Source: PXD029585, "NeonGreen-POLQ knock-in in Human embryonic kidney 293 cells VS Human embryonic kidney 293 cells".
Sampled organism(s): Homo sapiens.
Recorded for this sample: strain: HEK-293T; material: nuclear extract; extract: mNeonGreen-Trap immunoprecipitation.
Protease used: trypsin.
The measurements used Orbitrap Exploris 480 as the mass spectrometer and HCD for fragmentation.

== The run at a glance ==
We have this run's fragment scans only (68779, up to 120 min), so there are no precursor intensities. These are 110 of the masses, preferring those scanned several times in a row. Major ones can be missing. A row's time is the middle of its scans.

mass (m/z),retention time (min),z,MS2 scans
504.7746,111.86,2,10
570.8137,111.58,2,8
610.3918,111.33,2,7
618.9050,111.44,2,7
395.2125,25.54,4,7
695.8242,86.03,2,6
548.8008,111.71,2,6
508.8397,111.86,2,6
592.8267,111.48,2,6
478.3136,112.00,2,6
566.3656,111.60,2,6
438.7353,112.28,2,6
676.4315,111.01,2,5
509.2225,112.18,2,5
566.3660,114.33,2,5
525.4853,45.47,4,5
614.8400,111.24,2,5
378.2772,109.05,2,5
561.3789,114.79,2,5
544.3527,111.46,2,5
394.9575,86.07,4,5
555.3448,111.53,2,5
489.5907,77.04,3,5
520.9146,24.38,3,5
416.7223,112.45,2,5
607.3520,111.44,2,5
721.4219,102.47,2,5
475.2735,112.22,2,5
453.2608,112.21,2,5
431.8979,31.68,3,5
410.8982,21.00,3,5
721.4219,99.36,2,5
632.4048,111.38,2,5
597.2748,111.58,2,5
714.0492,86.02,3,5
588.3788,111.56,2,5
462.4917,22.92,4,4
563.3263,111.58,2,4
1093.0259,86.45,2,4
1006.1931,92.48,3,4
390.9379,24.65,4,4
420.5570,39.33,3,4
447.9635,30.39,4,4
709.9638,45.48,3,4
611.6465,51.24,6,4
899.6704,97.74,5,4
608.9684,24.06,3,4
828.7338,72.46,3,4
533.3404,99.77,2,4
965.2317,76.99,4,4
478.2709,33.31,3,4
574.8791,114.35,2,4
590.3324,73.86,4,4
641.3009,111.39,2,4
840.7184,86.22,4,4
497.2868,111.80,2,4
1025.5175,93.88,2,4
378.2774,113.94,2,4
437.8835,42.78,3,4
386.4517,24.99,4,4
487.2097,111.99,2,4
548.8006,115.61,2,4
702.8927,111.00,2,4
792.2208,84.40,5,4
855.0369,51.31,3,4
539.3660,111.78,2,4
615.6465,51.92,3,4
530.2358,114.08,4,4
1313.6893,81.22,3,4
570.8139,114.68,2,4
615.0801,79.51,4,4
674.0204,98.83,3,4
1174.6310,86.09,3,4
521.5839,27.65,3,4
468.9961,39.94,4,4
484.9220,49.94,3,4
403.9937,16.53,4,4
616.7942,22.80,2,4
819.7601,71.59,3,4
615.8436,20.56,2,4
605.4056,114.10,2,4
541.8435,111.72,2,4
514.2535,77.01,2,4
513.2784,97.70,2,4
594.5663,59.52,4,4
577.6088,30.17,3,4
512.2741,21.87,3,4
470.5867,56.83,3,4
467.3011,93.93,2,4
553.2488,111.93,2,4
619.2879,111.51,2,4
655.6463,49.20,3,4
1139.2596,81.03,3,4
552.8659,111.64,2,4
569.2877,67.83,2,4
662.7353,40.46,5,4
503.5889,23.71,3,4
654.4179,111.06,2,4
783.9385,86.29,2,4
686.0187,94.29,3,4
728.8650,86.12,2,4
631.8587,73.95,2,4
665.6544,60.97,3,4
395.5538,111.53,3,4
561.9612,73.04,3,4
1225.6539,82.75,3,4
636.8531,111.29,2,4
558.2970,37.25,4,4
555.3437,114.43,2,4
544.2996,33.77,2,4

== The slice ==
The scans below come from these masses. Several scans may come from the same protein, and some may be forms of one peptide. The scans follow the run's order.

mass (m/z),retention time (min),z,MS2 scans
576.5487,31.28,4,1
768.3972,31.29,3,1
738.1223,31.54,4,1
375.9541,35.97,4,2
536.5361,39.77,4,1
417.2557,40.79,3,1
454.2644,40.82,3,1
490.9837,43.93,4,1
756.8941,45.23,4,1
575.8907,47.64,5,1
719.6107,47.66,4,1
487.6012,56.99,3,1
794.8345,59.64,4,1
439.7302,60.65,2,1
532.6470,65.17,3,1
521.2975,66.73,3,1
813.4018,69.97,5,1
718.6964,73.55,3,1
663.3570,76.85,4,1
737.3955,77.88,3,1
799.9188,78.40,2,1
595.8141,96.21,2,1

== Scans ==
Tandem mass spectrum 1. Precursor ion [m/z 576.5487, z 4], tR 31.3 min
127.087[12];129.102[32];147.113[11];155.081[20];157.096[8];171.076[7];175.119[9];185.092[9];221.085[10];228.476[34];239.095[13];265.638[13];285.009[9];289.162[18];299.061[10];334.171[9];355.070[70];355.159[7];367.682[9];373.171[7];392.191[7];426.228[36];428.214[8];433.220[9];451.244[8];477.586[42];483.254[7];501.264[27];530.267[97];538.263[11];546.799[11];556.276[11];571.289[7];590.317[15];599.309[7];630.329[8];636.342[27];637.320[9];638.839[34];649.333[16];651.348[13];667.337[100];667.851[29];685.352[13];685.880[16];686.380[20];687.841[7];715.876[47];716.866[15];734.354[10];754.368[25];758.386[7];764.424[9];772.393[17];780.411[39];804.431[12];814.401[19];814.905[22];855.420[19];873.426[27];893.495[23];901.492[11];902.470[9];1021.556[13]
Peptide: KPSSTPSSTPGPSAQIIHPSNGR - near certain
Marked peaks: {"127.09": "int(PG-CO)", "155.08": "int(PG)", "157.10": "b3^2+", "175.12": "y1", "185.09": "int(PS)", "265.64": "y5^2+", "334.17": "y6^2+", "373.17": "int(PSST)", "426.23": "y12^3+", "428.21": "b9-H2O^2+", "433.22": "y4", "477.59": "y14^3+", "483.25": "b5-H2O", "501.26": "b5", "530.27": "y5", "538.26": "int(PGPSAQ)", "546.80": "y10^2+", "590.32": "y11^2+", "630.33": "y12-NH3^2+", "638.84": "y12^2+", "667.34": "y6", "685.35": "b7", "715.88": "y14^2+", "754.37": "b8-H2O", "772.39": "b8", "780.41": "y7", "855.42": "b9-H2O", "873.43": "b9", "893.50": "y8", "1021.56": "y9"}

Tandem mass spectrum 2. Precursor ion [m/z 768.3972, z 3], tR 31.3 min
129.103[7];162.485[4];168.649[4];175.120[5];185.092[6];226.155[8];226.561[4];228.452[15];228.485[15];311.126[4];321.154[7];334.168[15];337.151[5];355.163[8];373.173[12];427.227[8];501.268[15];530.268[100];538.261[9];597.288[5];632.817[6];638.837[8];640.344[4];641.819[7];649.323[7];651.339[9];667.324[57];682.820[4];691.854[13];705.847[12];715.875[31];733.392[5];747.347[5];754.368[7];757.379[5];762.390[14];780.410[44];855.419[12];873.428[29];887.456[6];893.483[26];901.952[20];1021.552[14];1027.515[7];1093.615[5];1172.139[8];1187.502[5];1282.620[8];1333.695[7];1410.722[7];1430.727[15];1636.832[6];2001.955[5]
The same neutral mass as scan 1, at another charge and at about the same time. The peaks in common include scan 1's y5, y6, y6^2+, y7, y8, y9, y12^2+ and y14^2+.
Peptide: KPSSTPSSTPGPSAQIIHPSNGR - near certain
Marked peaks: {"175.12": "y1", "185.09": "int(PS)", "226.16": "b2", "334.17": "y6^2+", "373.17": "int(PSST)", "501.27": "b5", "530.27": "y5", "538.26": "int(PGPSAQ)", "597.29": "b13-H2O^2+", "632.82": "b14-H2O^2+", "638.84": "y12^2+", "641.82": "b14^2+", "649.32": "y6-H2O", "667.32": "y6", "705.85": "b15^2+", "715.88": "y14^2+", "754.37": "b8-H2O", "762.39": "b16^2+", "780.41": "y7", "855.42": "b9-H2O", "873.43": "b9", "887.46": "b18^2+", "893.48": "y8", "901.95": "y18^2+", "1021.55": "y9", "1027.52": "b11", "1282.62": "b14", "1333.70": "y13", "1430.73": "y14", "1636.83": "b17"}

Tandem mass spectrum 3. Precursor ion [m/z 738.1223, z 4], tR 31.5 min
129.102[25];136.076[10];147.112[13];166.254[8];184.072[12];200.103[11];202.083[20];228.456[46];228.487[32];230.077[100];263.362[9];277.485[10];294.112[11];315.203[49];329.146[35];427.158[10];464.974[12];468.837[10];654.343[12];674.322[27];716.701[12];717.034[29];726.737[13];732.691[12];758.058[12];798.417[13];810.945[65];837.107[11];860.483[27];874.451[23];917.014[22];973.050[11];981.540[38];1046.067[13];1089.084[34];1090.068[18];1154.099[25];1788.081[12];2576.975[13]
Peptide: NDVGGGGSESQELVPRPGGNNKEKEVPAK - very likely
Marked peaks: {"129.10": "y1-H2O", "147.11": "y1", "202.08": "a2", "230.08": "b2", "315.20": "y3", "329.15": "b3", "798.42": "y22^3+", "810.95": "y15^2+", "860.48": "y16^2+", "874.45": "y26^3+", "917.01": "y17^2+", "981.54": "y18^2+", "1089.08": "y20^2+"}

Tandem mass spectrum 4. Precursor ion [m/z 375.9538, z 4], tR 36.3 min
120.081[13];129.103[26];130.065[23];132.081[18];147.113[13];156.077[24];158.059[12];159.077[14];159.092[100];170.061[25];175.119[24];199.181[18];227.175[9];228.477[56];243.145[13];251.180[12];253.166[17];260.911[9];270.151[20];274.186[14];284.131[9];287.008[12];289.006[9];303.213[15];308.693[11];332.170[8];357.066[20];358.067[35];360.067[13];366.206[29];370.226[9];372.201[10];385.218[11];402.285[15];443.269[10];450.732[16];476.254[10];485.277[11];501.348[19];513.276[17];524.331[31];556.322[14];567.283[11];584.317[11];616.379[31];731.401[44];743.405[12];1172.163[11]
Peptide: IRDQAWDDVVRK - near certain
Marked peaks: {"129.10": "y1-H2O", "147.11": "y1", "159.09": "imm W", "251.18": "y4^2+", "253.17": "b2-NH3", "303.21": "y2", "308.69": "y5^2+", "366.21": "y6^2+", "385.22": "b3", "402.29": "y3", "450.73": "y7-NH3^2+", "501.35": "y4", "513.28": "b4", "556.32": "a5", "567.28": "b5-NH3", "584.32": "b5", "616.38": "y5", "731.40": "y6"}

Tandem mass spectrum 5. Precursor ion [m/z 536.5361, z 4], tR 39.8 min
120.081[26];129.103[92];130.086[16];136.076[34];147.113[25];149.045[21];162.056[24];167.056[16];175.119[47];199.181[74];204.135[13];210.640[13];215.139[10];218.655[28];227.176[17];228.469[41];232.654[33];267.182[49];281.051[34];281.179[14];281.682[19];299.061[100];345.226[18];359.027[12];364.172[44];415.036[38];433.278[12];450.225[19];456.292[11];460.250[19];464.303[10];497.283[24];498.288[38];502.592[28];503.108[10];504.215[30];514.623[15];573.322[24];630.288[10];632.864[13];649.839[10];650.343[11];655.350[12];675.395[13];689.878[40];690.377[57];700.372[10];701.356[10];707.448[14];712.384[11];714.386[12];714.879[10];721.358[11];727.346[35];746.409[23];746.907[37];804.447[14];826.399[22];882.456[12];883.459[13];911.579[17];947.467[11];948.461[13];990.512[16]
Peptide: LLPERQTDVTGEEELTKGK - very likely
Marked peaks: {"129.10": "y1-H2O", "130.09": "y1-NH3", "147.11": "y1", "199.18": "a2", "204.14": "y2", "227.18": "b2", "433.28": "y4", "804.45": "y7", "990.51": "y9"}

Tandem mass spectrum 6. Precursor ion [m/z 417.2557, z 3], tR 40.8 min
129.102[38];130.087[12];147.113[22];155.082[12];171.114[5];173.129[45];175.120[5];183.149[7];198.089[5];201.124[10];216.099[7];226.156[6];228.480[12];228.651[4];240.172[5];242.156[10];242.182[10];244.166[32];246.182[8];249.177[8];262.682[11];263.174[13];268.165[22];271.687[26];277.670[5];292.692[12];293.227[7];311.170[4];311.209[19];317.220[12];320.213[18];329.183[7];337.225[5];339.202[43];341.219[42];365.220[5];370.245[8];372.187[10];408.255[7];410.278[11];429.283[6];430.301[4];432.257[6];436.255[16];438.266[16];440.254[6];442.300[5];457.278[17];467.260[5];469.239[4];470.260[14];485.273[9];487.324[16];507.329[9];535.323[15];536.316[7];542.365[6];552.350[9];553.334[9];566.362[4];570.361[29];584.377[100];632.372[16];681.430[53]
Peptide: SLLKQPIPEPK - very likely
Marked peaks: {"129.10": "y1-H2O", "130.09": "y1-NH3", "147.11": "y1", "173.13": "a2", "201.12": "b2", "226.16": "y2-H2O", "244.17": "y2", "339.20": "int(QPI)", "436.26": "int(QPIP)", "442.30": "b4", "470.26": "y4", "542.37": "a5", "552.35": "b5-H2O", "553.33": "b5-NH3", "570.36": "b5"}
Likely co-fragmented peptide: LKQSLPPGLAVK (3+, m/z 417.60): y2 246.18, y3 317.22, b3 370.25, y4 430.30, b4 457.28, y5 487.32, y6 584.38, y7 681.43

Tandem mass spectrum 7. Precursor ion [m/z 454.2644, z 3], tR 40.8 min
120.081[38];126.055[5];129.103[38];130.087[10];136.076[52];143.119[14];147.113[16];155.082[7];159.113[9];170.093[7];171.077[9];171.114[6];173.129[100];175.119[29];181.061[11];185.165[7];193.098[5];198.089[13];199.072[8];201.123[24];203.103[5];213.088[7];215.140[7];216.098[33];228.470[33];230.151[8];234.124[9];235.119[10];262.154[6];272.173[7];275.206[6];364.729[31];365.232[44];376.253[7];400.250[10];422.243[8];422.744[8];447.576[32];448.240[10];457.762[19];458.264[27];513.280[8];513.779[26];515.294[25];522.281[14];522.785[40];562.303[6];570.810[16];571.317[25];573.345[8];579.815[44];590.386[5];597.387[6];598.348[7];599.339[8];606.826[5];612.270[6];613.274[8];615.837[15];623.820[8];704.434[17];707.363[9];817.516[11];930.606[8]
Peptide: SQSQLLNTLTKK - near certain
Marked peaks: {"129.10": "y1-H2O", "130.09": "y1-NH3", "147.11": "y1", "198.09": "b2-H2O", "199.07": "b2-NH3", "216.10": "b2", "275.21": "y2", "376.25": "y3", "400.25": "y7-H2O^2+", "573.35": "y10^2+", "590.39": "y5", "599.34": "b11-NH3^2+", "704.43": "y6", "817.52": "y7", "930.61": "y8"}

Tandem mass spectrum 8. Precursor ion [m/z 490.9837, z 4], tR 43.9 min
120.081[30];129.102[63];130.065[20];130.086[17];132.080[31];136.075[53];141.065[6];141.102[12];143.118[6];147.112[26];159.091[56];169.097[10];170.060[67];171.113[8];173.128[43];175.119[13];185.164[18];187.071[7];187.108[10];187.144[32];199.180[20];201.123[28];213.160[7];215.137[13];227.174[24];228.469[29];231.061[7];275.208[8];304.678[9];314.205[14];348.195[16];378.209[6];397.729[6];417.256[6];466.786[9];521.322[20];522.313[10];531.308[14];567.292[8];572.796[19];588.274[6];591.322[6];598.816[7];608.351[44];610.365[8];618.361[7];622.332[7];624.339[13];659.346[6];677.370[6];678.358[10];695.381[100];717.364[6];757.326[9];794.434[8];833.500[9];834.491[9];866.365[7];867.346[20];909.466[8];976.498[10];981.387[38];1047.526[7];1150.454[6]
Peptide: WNTRESYDDVSSFRAK - very likely
Marked peaks: {"120.08": "imm F", "129.10": "y1-H2O", "130.09": "y1-NH3", "136.08": "imm Y", "147.11": "y1", "159.09": "imm W", "201.12": "y2-NH3", "304.68": "y5^2+", "348.20": "y6^2+", "397.73": "y7^2+", "521.32": "y4", "591.32": "y5-NH3", "608.35": "y5", "677.37": "y6-H2O", "678.36": "y6-NH3", "695.38": "y6", "757.33": "b6-NH3"}

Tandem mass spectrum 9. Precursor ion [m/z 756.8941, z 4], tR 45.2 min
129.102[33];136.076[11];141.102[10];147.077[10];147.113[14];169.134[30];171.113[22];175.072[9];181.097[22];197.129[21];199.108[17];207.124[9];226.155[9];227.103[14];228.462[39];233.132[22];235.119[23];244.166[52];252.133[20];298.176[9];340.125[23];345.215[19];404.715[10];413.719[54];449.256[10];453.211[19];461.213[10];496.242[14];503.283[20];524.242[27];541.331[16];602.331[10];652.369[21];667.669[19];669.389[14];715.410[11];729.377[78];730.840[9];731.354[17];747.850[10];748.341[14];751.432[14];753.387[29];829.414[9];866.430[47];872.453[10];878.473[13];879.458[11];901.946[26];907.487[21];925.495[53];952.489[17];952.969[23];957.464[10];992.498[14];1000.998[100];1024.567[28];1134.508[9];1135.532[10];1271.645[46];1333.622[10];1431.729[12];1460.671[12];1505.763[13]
Peptide: SSVKTPEPVVPTAPEPHPTTSTDQPVTPK - near certain
Marked peaks: {"129.10": "y1-H2O", "147.08": "a2", "147.11": "y1", "169.13": "int(PV-CO)", "171.11": "int(TP-CO)", "175.07": "b2", "181.10": "int(TP-H2O)", "197.13": "int(PV)", "199.11": "int(TP)", "207.12": "int(PH-CO)", "226.16": "y2-H2O", "227.10": "int(PE)", "235.12": "int(PH)", "244.17": "y2", "298.18": "int(VPT)", "345.22": "y3", "404.72": "b8-H2O^2+", "413.72": "b8^2+", "461.21": "int(PEPH)", "496.24": "int(PTAPE)", "503.28": "b5", "541.33": "y5", "652.37": "y6-NH3", "667.67": "y19^3+", "669.39": "y6", "729.38": "b7", "753.39": "y14^2+", "866.43": "y16^2+", "901.95": "y17^2+", "907.49": "b9-H2O", "925.50": "b9", "992.50": "y19-NH3^2+", "1001.00": "y19^2+", "1024.57": "b10", "1271.65": "y12", "1505.76": "y14"}
Likely co-fragmented peptide: SDHLAPSKPADAAQYLQQQAK (3+, m/z 756.39): b3 340.13, b4 453.21, b5 524.24, y6 715.41, y7 878.47, y13 1431.73

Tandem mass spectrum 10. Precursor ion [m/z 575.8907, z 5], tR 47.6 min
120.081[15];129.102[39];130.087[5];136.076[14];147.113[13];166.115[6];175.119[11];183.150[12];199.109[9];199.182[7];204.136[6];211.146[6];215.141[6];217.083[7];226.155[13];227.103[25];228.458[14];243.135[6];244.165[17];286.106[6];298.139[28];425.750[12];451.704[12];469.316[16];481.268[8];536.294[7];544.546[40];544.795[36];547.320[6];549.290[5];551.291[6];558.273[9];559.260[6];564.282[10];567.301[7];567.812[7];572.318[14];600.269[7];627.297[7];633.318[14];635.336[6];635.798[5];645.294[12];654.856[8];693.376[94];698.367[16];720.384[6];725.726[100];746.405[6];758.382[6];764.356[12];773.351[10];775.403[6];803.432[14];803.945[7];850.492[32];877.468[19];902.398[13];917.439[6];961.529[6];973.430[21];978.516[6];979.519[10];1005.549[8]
Peptide: TRQDGSQEAPEAPLSSELEPFHPKPK - near certain
Marked peaks: {"120.08": "imm F", "129.10": "y1-H2O", "130.09": "y1-NH3", "147.11": "y1", "226.16": "y2-H2O", "244.17": "y2", "298.14": "int(EAP)", "425.75": "y7^2+", "451.70": "b8^2+", "469.32": "y4", "481.27": "y8-H2O^2+", "558.27": "b5", "600.27": "b11^2+", "635.80": "b12^2+", "645.29": "b6", "654.86": "y11^2+", "698.37": "y12^2+", "746.41": "y13-NH3^2+", "773.35": "b7", "803.43": "y14^2+", "850.49": "y7", "902.40": "b8", "961.53": "y8-H2O", "973.43": "b9", "978.52": "y18-H2O^2+", "979.52": "y8"}

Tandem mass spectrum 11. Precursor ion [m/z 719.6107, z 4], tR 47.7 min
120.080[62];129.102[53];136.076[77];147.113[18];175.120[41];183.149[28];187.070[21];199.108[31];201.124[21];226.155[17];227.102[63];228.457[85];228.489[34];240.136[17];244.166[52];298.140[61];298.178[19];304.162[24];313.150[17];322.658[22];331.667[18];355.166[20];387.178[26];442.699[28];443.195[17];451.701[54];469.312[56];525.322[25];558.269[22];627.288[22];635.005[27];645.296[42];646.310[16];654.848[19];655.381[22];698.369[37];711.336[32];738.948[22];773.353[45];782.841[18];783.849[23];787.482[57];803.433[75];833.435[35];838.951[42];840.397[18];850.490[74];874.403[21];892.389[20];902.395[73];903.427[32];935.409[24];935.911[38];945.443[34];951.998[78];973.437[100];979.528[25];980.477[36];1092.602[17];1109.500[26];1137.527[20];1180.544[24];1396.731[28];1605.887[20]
Same neutral mass as scan 10, at another charge and at about the same time. Shared peaks include that scan's y1, y2, y4, y7, y8, y11^2+, y12^2+ and y14^2+.
Peptide: TRQDGSQEAPEAPLSSELEPFHPKPK - near certain
Marked peaks: {"120.08": "imm F", "129.10": "y1-H2O", "147.11": "y1", "199.11": "int(PE-CO)", "201.12": "int(LS)", "226.16": "y2-H2O", "227.10": "int(PE)", "244.17": "y2", "298.14": "int(EAP)", "298.18": "int(PLS)", "387.18": "b7^2+", "442.70": "b8-H2O^2+", "451.70": "b8^2+", "469.31": "y4", "558.27": "b5", "627.29": "b6-H2O", "635.01": "y17^3+", "645.30": "b6", "654.85": "y11^2+", "698.37": "y12^2+", "773.35": "b7", "803.43": "y14^2+", "838.95": "y15^2+", "850.49": "y7", "874.40": "a8", "902.40": "b8", "945.44": "a9", "952.00": "y17^2+", "973.44": "b9", "979.53": "y8"}

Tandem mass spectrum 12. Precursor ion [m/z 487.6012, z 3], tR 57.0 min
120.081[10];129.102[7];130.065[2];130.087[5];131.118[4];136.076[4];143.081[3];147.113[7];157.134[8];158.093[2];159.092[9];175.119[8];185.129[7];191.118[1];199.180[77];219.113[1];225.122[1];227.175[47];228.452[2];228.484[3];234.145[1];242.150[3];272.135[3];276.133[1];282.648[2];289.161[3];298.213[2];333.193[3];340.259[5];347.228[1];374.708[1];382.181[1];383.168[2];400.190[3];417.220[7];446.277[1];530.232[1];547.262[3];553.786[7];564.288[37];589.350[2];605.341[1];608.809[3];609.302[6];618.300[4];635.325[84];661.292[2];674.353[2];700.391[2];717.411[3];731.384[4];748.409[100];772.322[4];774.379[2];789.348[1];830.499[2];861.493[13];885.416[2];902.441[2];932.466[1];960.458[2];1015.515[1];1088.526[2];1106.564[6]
Peptide: ILQPERYDLWK - near certain
Marked peaks: {"129.10": "y1-H2O", "130.09": "y1-NH3", "136.08": "imm Y", "147.11": "y1", "159.09": "imm W", "199.18": "a2", "227.18": "b2", "333.19": "y2", "446.28": "y3", "553.79": "y8^2+", "608.81": "y9-H2O^2+", "609.30": "y9-NH3^2+", "661.29": "int(PERYD)", "674.35": "y10^2+", "774.38": "int(PERYDL)", "1015.52": "b8", "1106.56": "y8"}

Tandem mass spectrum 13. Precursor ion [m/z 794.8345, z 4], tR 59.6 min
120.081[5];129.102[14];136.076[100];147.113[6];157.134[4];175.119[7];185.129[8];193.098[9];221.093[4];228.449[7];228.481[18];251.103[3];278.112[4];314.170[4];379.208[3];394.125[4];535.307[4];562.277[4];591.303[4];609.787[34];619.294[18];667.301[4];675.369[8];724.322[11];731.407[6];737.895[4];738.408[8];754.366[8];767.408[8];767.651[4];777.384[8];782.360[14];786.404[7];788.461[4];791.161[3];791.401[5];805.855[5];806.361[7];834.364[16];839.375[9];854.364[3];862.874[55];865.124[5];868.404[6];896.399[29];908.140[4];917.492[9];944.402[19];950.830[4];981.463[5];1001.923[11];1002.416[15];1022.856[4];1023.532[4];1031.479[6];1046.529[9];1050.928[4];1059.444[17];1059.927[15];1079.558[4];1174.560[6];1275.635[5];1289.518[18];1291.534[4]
Peptide: RGAYGGGYGGYDDYGGYNDGYGFGSDRFGR - near certain
Marked peaks: {"120.08": "imm F", "136.08": "imm Y", "175.12": "y1", "193.10": "int(YG-CO)", "221.09": "int(YG)", "278.11": "int(YN)", "379.21": "y3", "394.13": "int(YDD)", "535.31": "y4", "562.28": "b6", "591.30": "a7", "609.79": "y11^2+", "619.29": "b7", "667.30": "y12^2+", "724.32": "y13^2+", "754.37": "a8", "782.36": "b8", "805.86": "y14^2+", "806.36": "y14^2+ isotope", "834.36": "y15^2+", "839.38": "b9", "854.36": "y16-NH3^2+", "862.87": "y16^2+", "868.40": "a10", "896.40": "b10", "944.40": "y17^2+", "981.46": "y9-NH3", "1001.92": "y18^2+", "1002.42": "y18^2+ isotope", "1050.93": "y19-NH3^2+", "1059.44": "precursor^3+", "1289.52": "b13"}

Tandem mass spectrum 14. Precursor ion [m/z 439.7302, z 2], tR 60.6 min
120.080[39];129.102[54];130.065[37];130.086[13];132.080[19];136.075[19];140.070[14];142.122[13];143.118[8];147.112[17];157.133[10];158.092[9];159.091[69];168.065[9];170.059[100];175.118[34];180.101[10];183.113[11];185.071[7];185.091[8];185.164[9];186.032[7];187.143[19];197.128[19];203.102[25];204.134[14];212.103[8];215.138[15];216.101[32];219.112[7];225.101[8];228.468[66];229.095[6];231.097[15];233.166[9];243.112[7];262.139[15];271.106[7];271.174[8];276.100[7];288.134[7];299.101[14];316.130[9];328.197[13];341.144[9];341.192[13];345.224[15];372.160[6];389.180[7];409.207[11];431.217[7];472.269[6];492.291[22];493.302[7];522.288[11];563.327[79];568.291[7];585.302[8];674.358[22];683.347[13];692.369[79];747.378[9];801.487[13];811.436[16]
Peptide: WEAFGLR - near certain
Marked peaks: {"120.08": "imm F", "158.09": "y1-NH3", "159.09": "imm W", "175.12": "y1", "271.17": "y2-NH3", "288.13": "a2", "316.13": "b2", "328.20": "y3-NH3", "345.22": "y3", "431.22": "precursor-NH3^2+", "492.29": "y4", "563.33": "y5", "674.36": "y6-H2O", "692.37": "y6"}

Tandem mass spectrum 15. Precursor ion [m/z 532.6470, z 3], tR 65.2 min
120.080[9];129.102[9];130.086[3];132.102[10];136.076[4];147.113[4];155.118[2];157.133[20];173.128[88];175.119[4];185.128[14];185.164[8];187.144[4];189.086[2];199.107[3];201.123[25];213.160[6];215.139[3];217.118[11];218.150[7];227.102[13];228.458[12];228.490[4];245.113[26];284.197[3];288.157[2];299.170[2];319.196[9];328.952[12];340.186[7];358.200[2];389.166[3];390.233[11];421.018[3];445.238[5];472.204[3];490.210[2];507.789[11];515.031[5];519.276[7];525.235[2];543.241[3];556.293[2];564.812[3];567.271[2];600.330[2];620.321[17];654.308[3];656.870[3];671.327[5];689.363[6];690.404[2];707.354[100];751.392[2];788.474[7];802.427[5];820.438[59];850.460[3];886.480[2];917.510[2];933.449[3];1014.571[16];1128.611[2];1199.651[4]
Peptide: ALVLANPEVSLWRK - near certain
Marked peaks: {"129.10": "y1-H2O", "130.09": "y1-NH3", "147.11": "y1", "157.13": "a2", "185.13": "b2", "284.20": "b3", "507.79": "y8^2+", "556.29": "y9-NH3^2+", "564.81": "y9^2+", "600.33": "y10^2+", "656.87": "y11^2+", "788.47": "y6", "917.51": "y7", "1014.57": "y8", "1128.61": "y9", "1199.65": "y10"}

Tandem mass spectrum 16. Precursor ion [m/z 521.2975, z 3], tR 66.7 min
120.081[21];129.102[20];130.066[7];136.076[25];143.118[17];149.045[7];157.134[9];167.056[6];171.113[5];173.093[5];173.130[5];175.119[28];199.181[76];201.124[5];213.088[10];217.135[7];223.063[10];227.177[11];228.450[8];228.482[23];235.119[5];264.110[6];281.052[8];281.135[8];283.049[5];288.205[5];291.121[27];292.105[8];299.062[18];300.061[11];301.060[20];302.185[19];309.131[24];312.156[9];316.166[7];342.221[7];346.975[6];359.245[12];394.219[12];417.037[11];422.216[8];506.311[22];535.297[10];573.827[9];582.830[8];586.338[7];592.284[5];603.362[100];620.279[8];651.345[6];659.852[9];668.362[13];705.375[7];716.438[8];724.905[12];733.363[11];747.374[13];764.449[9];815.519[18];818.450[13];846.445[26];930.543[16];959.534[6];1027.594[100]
Peptide: LIGNHPDVLPFALR - near certain
Marked peaks: {"120.08": "imm F", "143.12": "int(IG-CO)", "171.11": "int(IG)", "175.12": "y1", "199.18": "a2", "213.09": "int(PD)", "227.18": "b2", "235.12": "int(HP)", "288.21": "y2", "302.19": "y5^2+", "309.13": "int(GNH)", "312.16": "int(PDV)", "316.17": "int(PFA)", "359.25": "y3", "422.22": "int(IGNH)", "506.31": "y4", "535.30": "b5", "573.83": "y10-H2O^2+", "582.83": "y10^2+", "586.34": "y5-NH3", "603.36": "y5", "659.85": "y12-NH3^2+", "668.36": "y12^2+", "716.44": "y6", "724.91": "y13^2+", "747.37": "b7", "815.52": "y7", "818.45": "a8", "846.45": "b8", "930.54": "y8", "959.53": "b9", "1027.59": "y9"}

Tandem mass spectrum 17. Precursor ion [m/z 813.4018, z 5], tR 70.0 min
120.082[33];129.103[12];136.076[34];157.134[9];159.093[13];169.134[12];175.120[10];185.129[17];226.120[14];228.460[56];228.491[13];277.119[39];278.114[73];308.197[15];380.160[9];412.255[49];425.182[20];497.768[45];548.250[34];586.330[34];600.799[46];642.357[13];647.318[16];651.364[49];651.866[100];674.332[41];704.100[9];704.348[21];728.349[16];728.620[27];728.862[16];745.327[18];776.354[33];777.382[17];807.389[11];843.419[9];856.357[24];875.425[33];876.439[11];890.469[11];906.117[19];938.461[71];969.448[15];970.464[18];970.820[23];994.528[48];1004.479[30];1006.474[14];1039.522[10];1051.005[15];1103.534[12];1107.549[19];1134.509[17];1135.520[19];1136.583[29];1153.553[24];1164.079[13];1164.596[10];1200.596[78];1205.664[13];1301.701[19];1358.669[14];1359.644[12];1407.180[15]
Peptide: LALPGHAESYNPPPEYLLSEEERLAWEQQEPGERK - very likely
Marked peaks: {"129.10": "y1-H2O", "136.08": "imm Y", "157.13": "a2", "159.09": "imm W", "185.13": "b2", "586.33": "y5", "674.33": "b13^2+", "843.42": "y7", "906.12": "y22^3+", "938.46": "y23^3+", "970.82": "y24^3+", "1039.52": "b10", "1051.01": "y17^2+", "1107.55": "y18^2+", "1153.55": "b11", "1164.08": "y19^2+", "1358.67": "y22^2+", "1407.18": "y23^2+"}
Likely co-fragmented peptide: YNFPVEVEVPM(ox)ER (2+, m/z 812.89): y1 175.12, b2 278.11, b3 425.18, y4 548.25, y5 647.32, y7 875.43, y9 1103.53, y10 1200.60

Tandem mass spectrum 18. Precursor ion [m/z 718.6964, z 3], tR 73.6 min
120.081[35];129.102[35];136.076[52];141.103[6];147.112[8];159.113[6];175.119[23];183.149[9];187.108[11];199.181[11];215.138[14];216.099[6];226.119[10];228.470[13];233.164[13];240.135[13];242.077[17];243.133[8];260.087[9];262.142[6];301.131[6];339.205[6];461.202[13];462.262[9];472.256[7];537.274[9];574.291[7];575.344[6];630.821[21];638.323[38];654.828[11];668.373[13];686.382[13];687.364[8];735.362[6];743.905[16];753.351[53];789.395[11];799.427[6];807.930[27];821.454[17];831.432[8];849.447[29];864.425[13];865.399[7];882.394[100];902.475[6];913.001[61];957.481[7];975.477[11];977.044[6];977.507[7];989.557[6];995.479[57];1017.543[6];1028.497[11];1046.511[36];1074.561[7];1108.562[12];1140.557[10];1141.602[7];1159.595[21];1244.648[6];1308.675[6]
Peptide: EKPSFELSGALLEDTNTFR - near certain
Marked peaks: {"120.08": "imm F", "175.12": "y1", "215.14": "int(EL-CO)", "216.10": "int(TN)", "240.14": "b2-H2O", "243.13": "int(EL)", "461.20": "int(PSFE)", "537.27": "y4", "638.32": "y5", "753.35": "y6", "831.43": "b7", "882.39": "y7", "975.48": "b9", "995.48": "y8", "1028.50": "b10-H2O", "1046.51": "b10", "1108.56": "y9", "1159.60": "b11"}

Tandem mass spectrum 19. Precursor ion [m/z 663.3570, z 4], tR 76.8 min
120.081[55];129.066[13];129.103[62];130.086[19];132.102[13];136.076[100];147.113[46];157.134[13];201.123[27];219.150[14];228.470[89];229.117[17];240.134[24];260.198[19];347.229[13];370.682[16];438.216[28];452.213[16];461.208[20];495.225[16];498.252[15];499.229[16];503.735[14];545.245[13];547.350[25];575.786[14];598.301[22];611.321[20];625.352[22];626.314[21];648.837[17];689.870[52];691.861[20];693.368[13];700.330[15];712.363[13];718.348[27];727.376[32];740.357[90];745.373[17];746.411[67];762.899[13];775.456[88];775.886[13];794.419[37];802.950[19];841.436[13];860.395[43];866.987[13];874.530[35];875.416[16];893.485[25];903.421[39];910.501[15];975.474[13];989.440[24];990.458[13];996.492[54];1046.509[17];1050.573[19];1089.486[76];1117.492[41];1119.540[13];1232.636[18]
Peptide: EKPSFELSGALLEDTNTFRGVVIK - very likely
Marked peaks: {"120.08": "imm F", "129.10": "y1-H2O", "130.09": "y1-NH3", "147.11": "y1", "240.13": "b2-H2O", "260.20": "y2", "625.35": "y11^2+", "689.87": "y12^2+", "700.33": "b6-H2O", "718.35": "b6", "746.41": "y13^2+", "802.95": "y14^2+", "866.99": "y16^2+", "910.50": "y17^2+", "975.47": "b9", "1046.51": "b10"}
Likely co-fragmented peptide: FVDHVFDEQVIDSLTVK (3+, m/z 664.34): y3 347.23, b4 499.23, y5 547.35, b5 598.30, y7 775.46, b7 860.40, y8 874.53, b8 989.44, b9 1117.49

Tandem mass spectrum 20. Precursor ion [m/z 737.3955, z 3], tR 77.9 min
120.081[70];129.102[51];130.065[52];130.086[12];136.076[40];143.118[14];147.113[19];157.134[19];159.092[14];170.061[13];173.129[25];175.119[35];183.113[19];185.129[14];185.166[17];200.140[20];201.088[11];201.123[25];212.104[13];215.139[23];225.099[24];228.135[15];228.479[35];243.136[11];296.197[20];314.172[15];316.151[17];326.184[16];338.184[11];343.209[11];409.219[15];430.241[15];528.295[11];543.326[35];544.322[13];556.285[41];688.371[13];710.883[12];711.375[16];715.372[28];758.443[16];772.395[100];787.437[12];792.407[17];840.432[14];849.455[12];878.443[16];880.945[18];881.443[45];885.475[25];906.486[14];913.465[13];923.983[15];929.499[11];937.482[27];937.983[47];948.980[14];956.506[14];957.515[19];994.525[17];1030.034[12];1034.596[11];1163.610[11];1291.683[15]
Peptide: LSLAEIYEQEYIKLNQQK - near certain
Marked peaks: {"129.10": "y1-H2O", "130.09": "y1-NH3", "136.08": "imm Y", "147.11": "y1", "173.13": "a2", "183.11": "b2-H2O", "201.12": "b2", "296.20": "b3-H2O", "710.88": "y11^2+", "758.44": "y6", "792.41": "y12^2+", "840.43": "y13-NH3^2+", "913.47": "y14^2+", "948.98": "y15^2+", "1034.60": "y8", "1291.68": "y10"}

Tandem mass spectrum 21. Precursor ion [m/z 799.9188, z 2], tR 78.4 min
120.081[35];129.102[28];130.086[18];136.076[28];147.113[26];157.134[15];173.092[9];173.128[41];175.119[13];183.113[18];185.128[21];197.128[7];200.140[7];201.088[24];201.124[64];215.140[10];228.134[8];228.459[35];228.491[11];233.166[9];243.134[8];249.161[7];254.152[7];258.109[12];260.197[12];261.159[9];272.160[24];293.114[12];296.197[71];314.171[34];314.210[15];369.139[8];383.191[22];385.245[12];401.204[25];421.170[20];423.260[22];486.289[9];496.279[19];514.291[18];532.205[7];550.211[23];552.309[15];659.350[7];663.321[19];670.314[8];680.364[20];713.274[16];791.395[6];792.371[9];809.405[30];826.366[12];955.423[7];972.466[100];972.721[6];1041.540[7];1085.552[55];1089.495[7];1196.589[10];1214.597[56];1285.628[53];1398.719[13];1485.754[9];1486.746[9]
Relative to scan 20, this peptide measures about 611.34 Da lighter. The peaks in common include scan 20's b2 and y1. Shifted by that mass: that scan's y8 to 423.26 (y3 here).
Peptide: LSLAEIYEQEYIK - near certain
Marked peaks: {"129.10": "y1-H2O", "130.09": "y1-NH3", "136.08": "imm Y", "147.11": "y1", "157.13": "int(LA-CO)", "173.09": "int(AE-CO)", "173.13": "a2", "183.11": "b2-H2O", "185.13": "int(LA)", "201.09": "int(AE)", "201.12": "b2", "215.14": "int(EI-CO)", "243.13": "int(EI)", "254.15": "int(SLA-H2O)", "258.11": "int(EQ)", "260.20": "y2", "272.16": "int(SLA)", "293.11": "int(YE)", "296.20": "b3-H2O", "314.17": "int(LAE)", "314.21": "b3", "385.25": "b4", "401.20": "int(SLAE)", "421.17": "int(YEQ)", "423.26": "y3", "486.29": "a5", "496.28": "b5-H2O", "514.29": "b5", "552.31": "y4", "680.36": "y5", "792.37": "y6-NH3", "809.41": "y6", "972.47": "y7", "1085.55": "y8", "1196.59": "y9-H2O", "1214.60": "y9", "1285.63": "y10", "1398.72": "y11", "1485.75": "y12", "1486.75": "y12 isotope"}

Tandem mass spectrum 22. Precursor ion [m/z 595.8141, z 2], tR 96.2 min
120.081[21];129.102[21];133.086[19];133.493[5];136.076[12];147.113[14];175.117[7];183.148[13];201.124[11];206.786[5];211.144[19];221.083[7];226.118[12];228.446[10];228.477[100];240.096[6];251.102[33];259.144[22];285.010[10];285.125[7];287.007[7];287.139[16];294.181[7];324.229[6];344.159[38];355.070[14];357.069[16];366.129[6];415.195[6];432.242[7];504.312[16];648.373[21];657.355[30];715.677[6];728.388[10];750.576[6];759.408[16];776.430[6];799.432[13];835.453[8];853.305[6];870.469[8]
Peptide: no peptide assigned

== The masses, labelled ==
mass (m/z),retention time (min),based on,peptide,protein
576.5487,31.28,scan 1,KPSSTPSSTPGPSAQIIHPSNGR,KDM4D
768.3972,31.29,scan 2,KPSSTPSSTPGPSAQIIHPSNGR,KDM4D
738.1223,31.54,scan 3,NDVGGGGSESQELVPRPGGNNKEKEVPAK,SNIP1
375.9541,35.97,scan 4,IRDQAWDDVVRK,MPHOSPH10
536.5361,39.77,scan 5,LLPERQTDVTGEEELTKGK,MDC1
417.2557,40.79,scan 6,SLLKQPIPEPK,MDN1
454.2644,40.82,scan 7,SQSQLLNTLTKK,UTP25
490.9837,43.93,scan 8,WNTRESYDDVSSFRAK,EBNA1BP2
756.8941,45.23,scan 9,SSVKTPEPVVPTAPEPHPTTSTDQPVTPK,MDC1
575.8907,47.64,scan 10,TRQDGSQEAPEAPLSSELEPFHPKPK,MDC1
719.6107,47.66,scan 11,TRQDGSQEAPEAPLSSELEPFHPKPK,MDC1
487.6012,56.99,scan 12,ILQPERYDLWK,KDM4D
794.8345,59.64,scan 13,RGAYGGGYGGYDDYGGYNDGYGFGSDRFGR,HNRNPH2
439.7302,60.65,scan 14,WEAFGLR,MDN1
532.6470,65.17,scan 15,ALVLANPEVSLWRK,MDN1
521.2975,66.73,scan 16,LIGNHPDVLPFALR,MDN1
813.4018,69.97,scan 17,LALPGHAESYNPPPEYLLSEEERLAWEQQEPGERK,BOP1
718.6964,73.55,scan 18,EKPSFELSGALLEDTNTFR,SNIP1
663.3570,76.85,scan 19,EKPSFELSGALLEDTNTFRGVVIK,SNIP1
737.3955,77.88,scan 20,LSLAEIYEQEYIKLNQQK,MPHOSPH10
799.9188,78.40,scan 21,LSLAEIYEQEYIK,MPHOSPH10
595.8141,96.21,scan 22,no label,-

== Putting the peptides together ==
- Scans 1, 2 and 12: 2 peptides of Lysine-specific demethylase 4D (KDM4D, Q6B0I6). These scans cover residues 327-337 and 428-450 of its 523 residues.
- Scans 3, 18 and 19: 3 peptides of Smad nuclear-interacting protein 1 (SNIP1, Q8TAD8). These scans cover residues 193-245 of its 396 residues.
- Scans 4, 20 and 21: 3 peptides of U3 small nucleolar ribonucleoprotein protein MPP10 (MPHOSPH10, O00566). These scans cover residues 433-444 and 467-484 of its 681 residues.
- Scans 5, 9, 10 and 11: 3 peptides of Mediator of DNA damage checkpoint protein 1 (MDC1, Q14676). These scans cover residues 838-856, 1081-1106 and 1604-1632 of its 2089 residues.
- Scans 6, 14, 15 and 16: 4 peptides of Midasin (MDN1, Q9NU22). These scans cover residues 101-114, 234-247, 793-799 and 1021-1031 of its 5596 residues.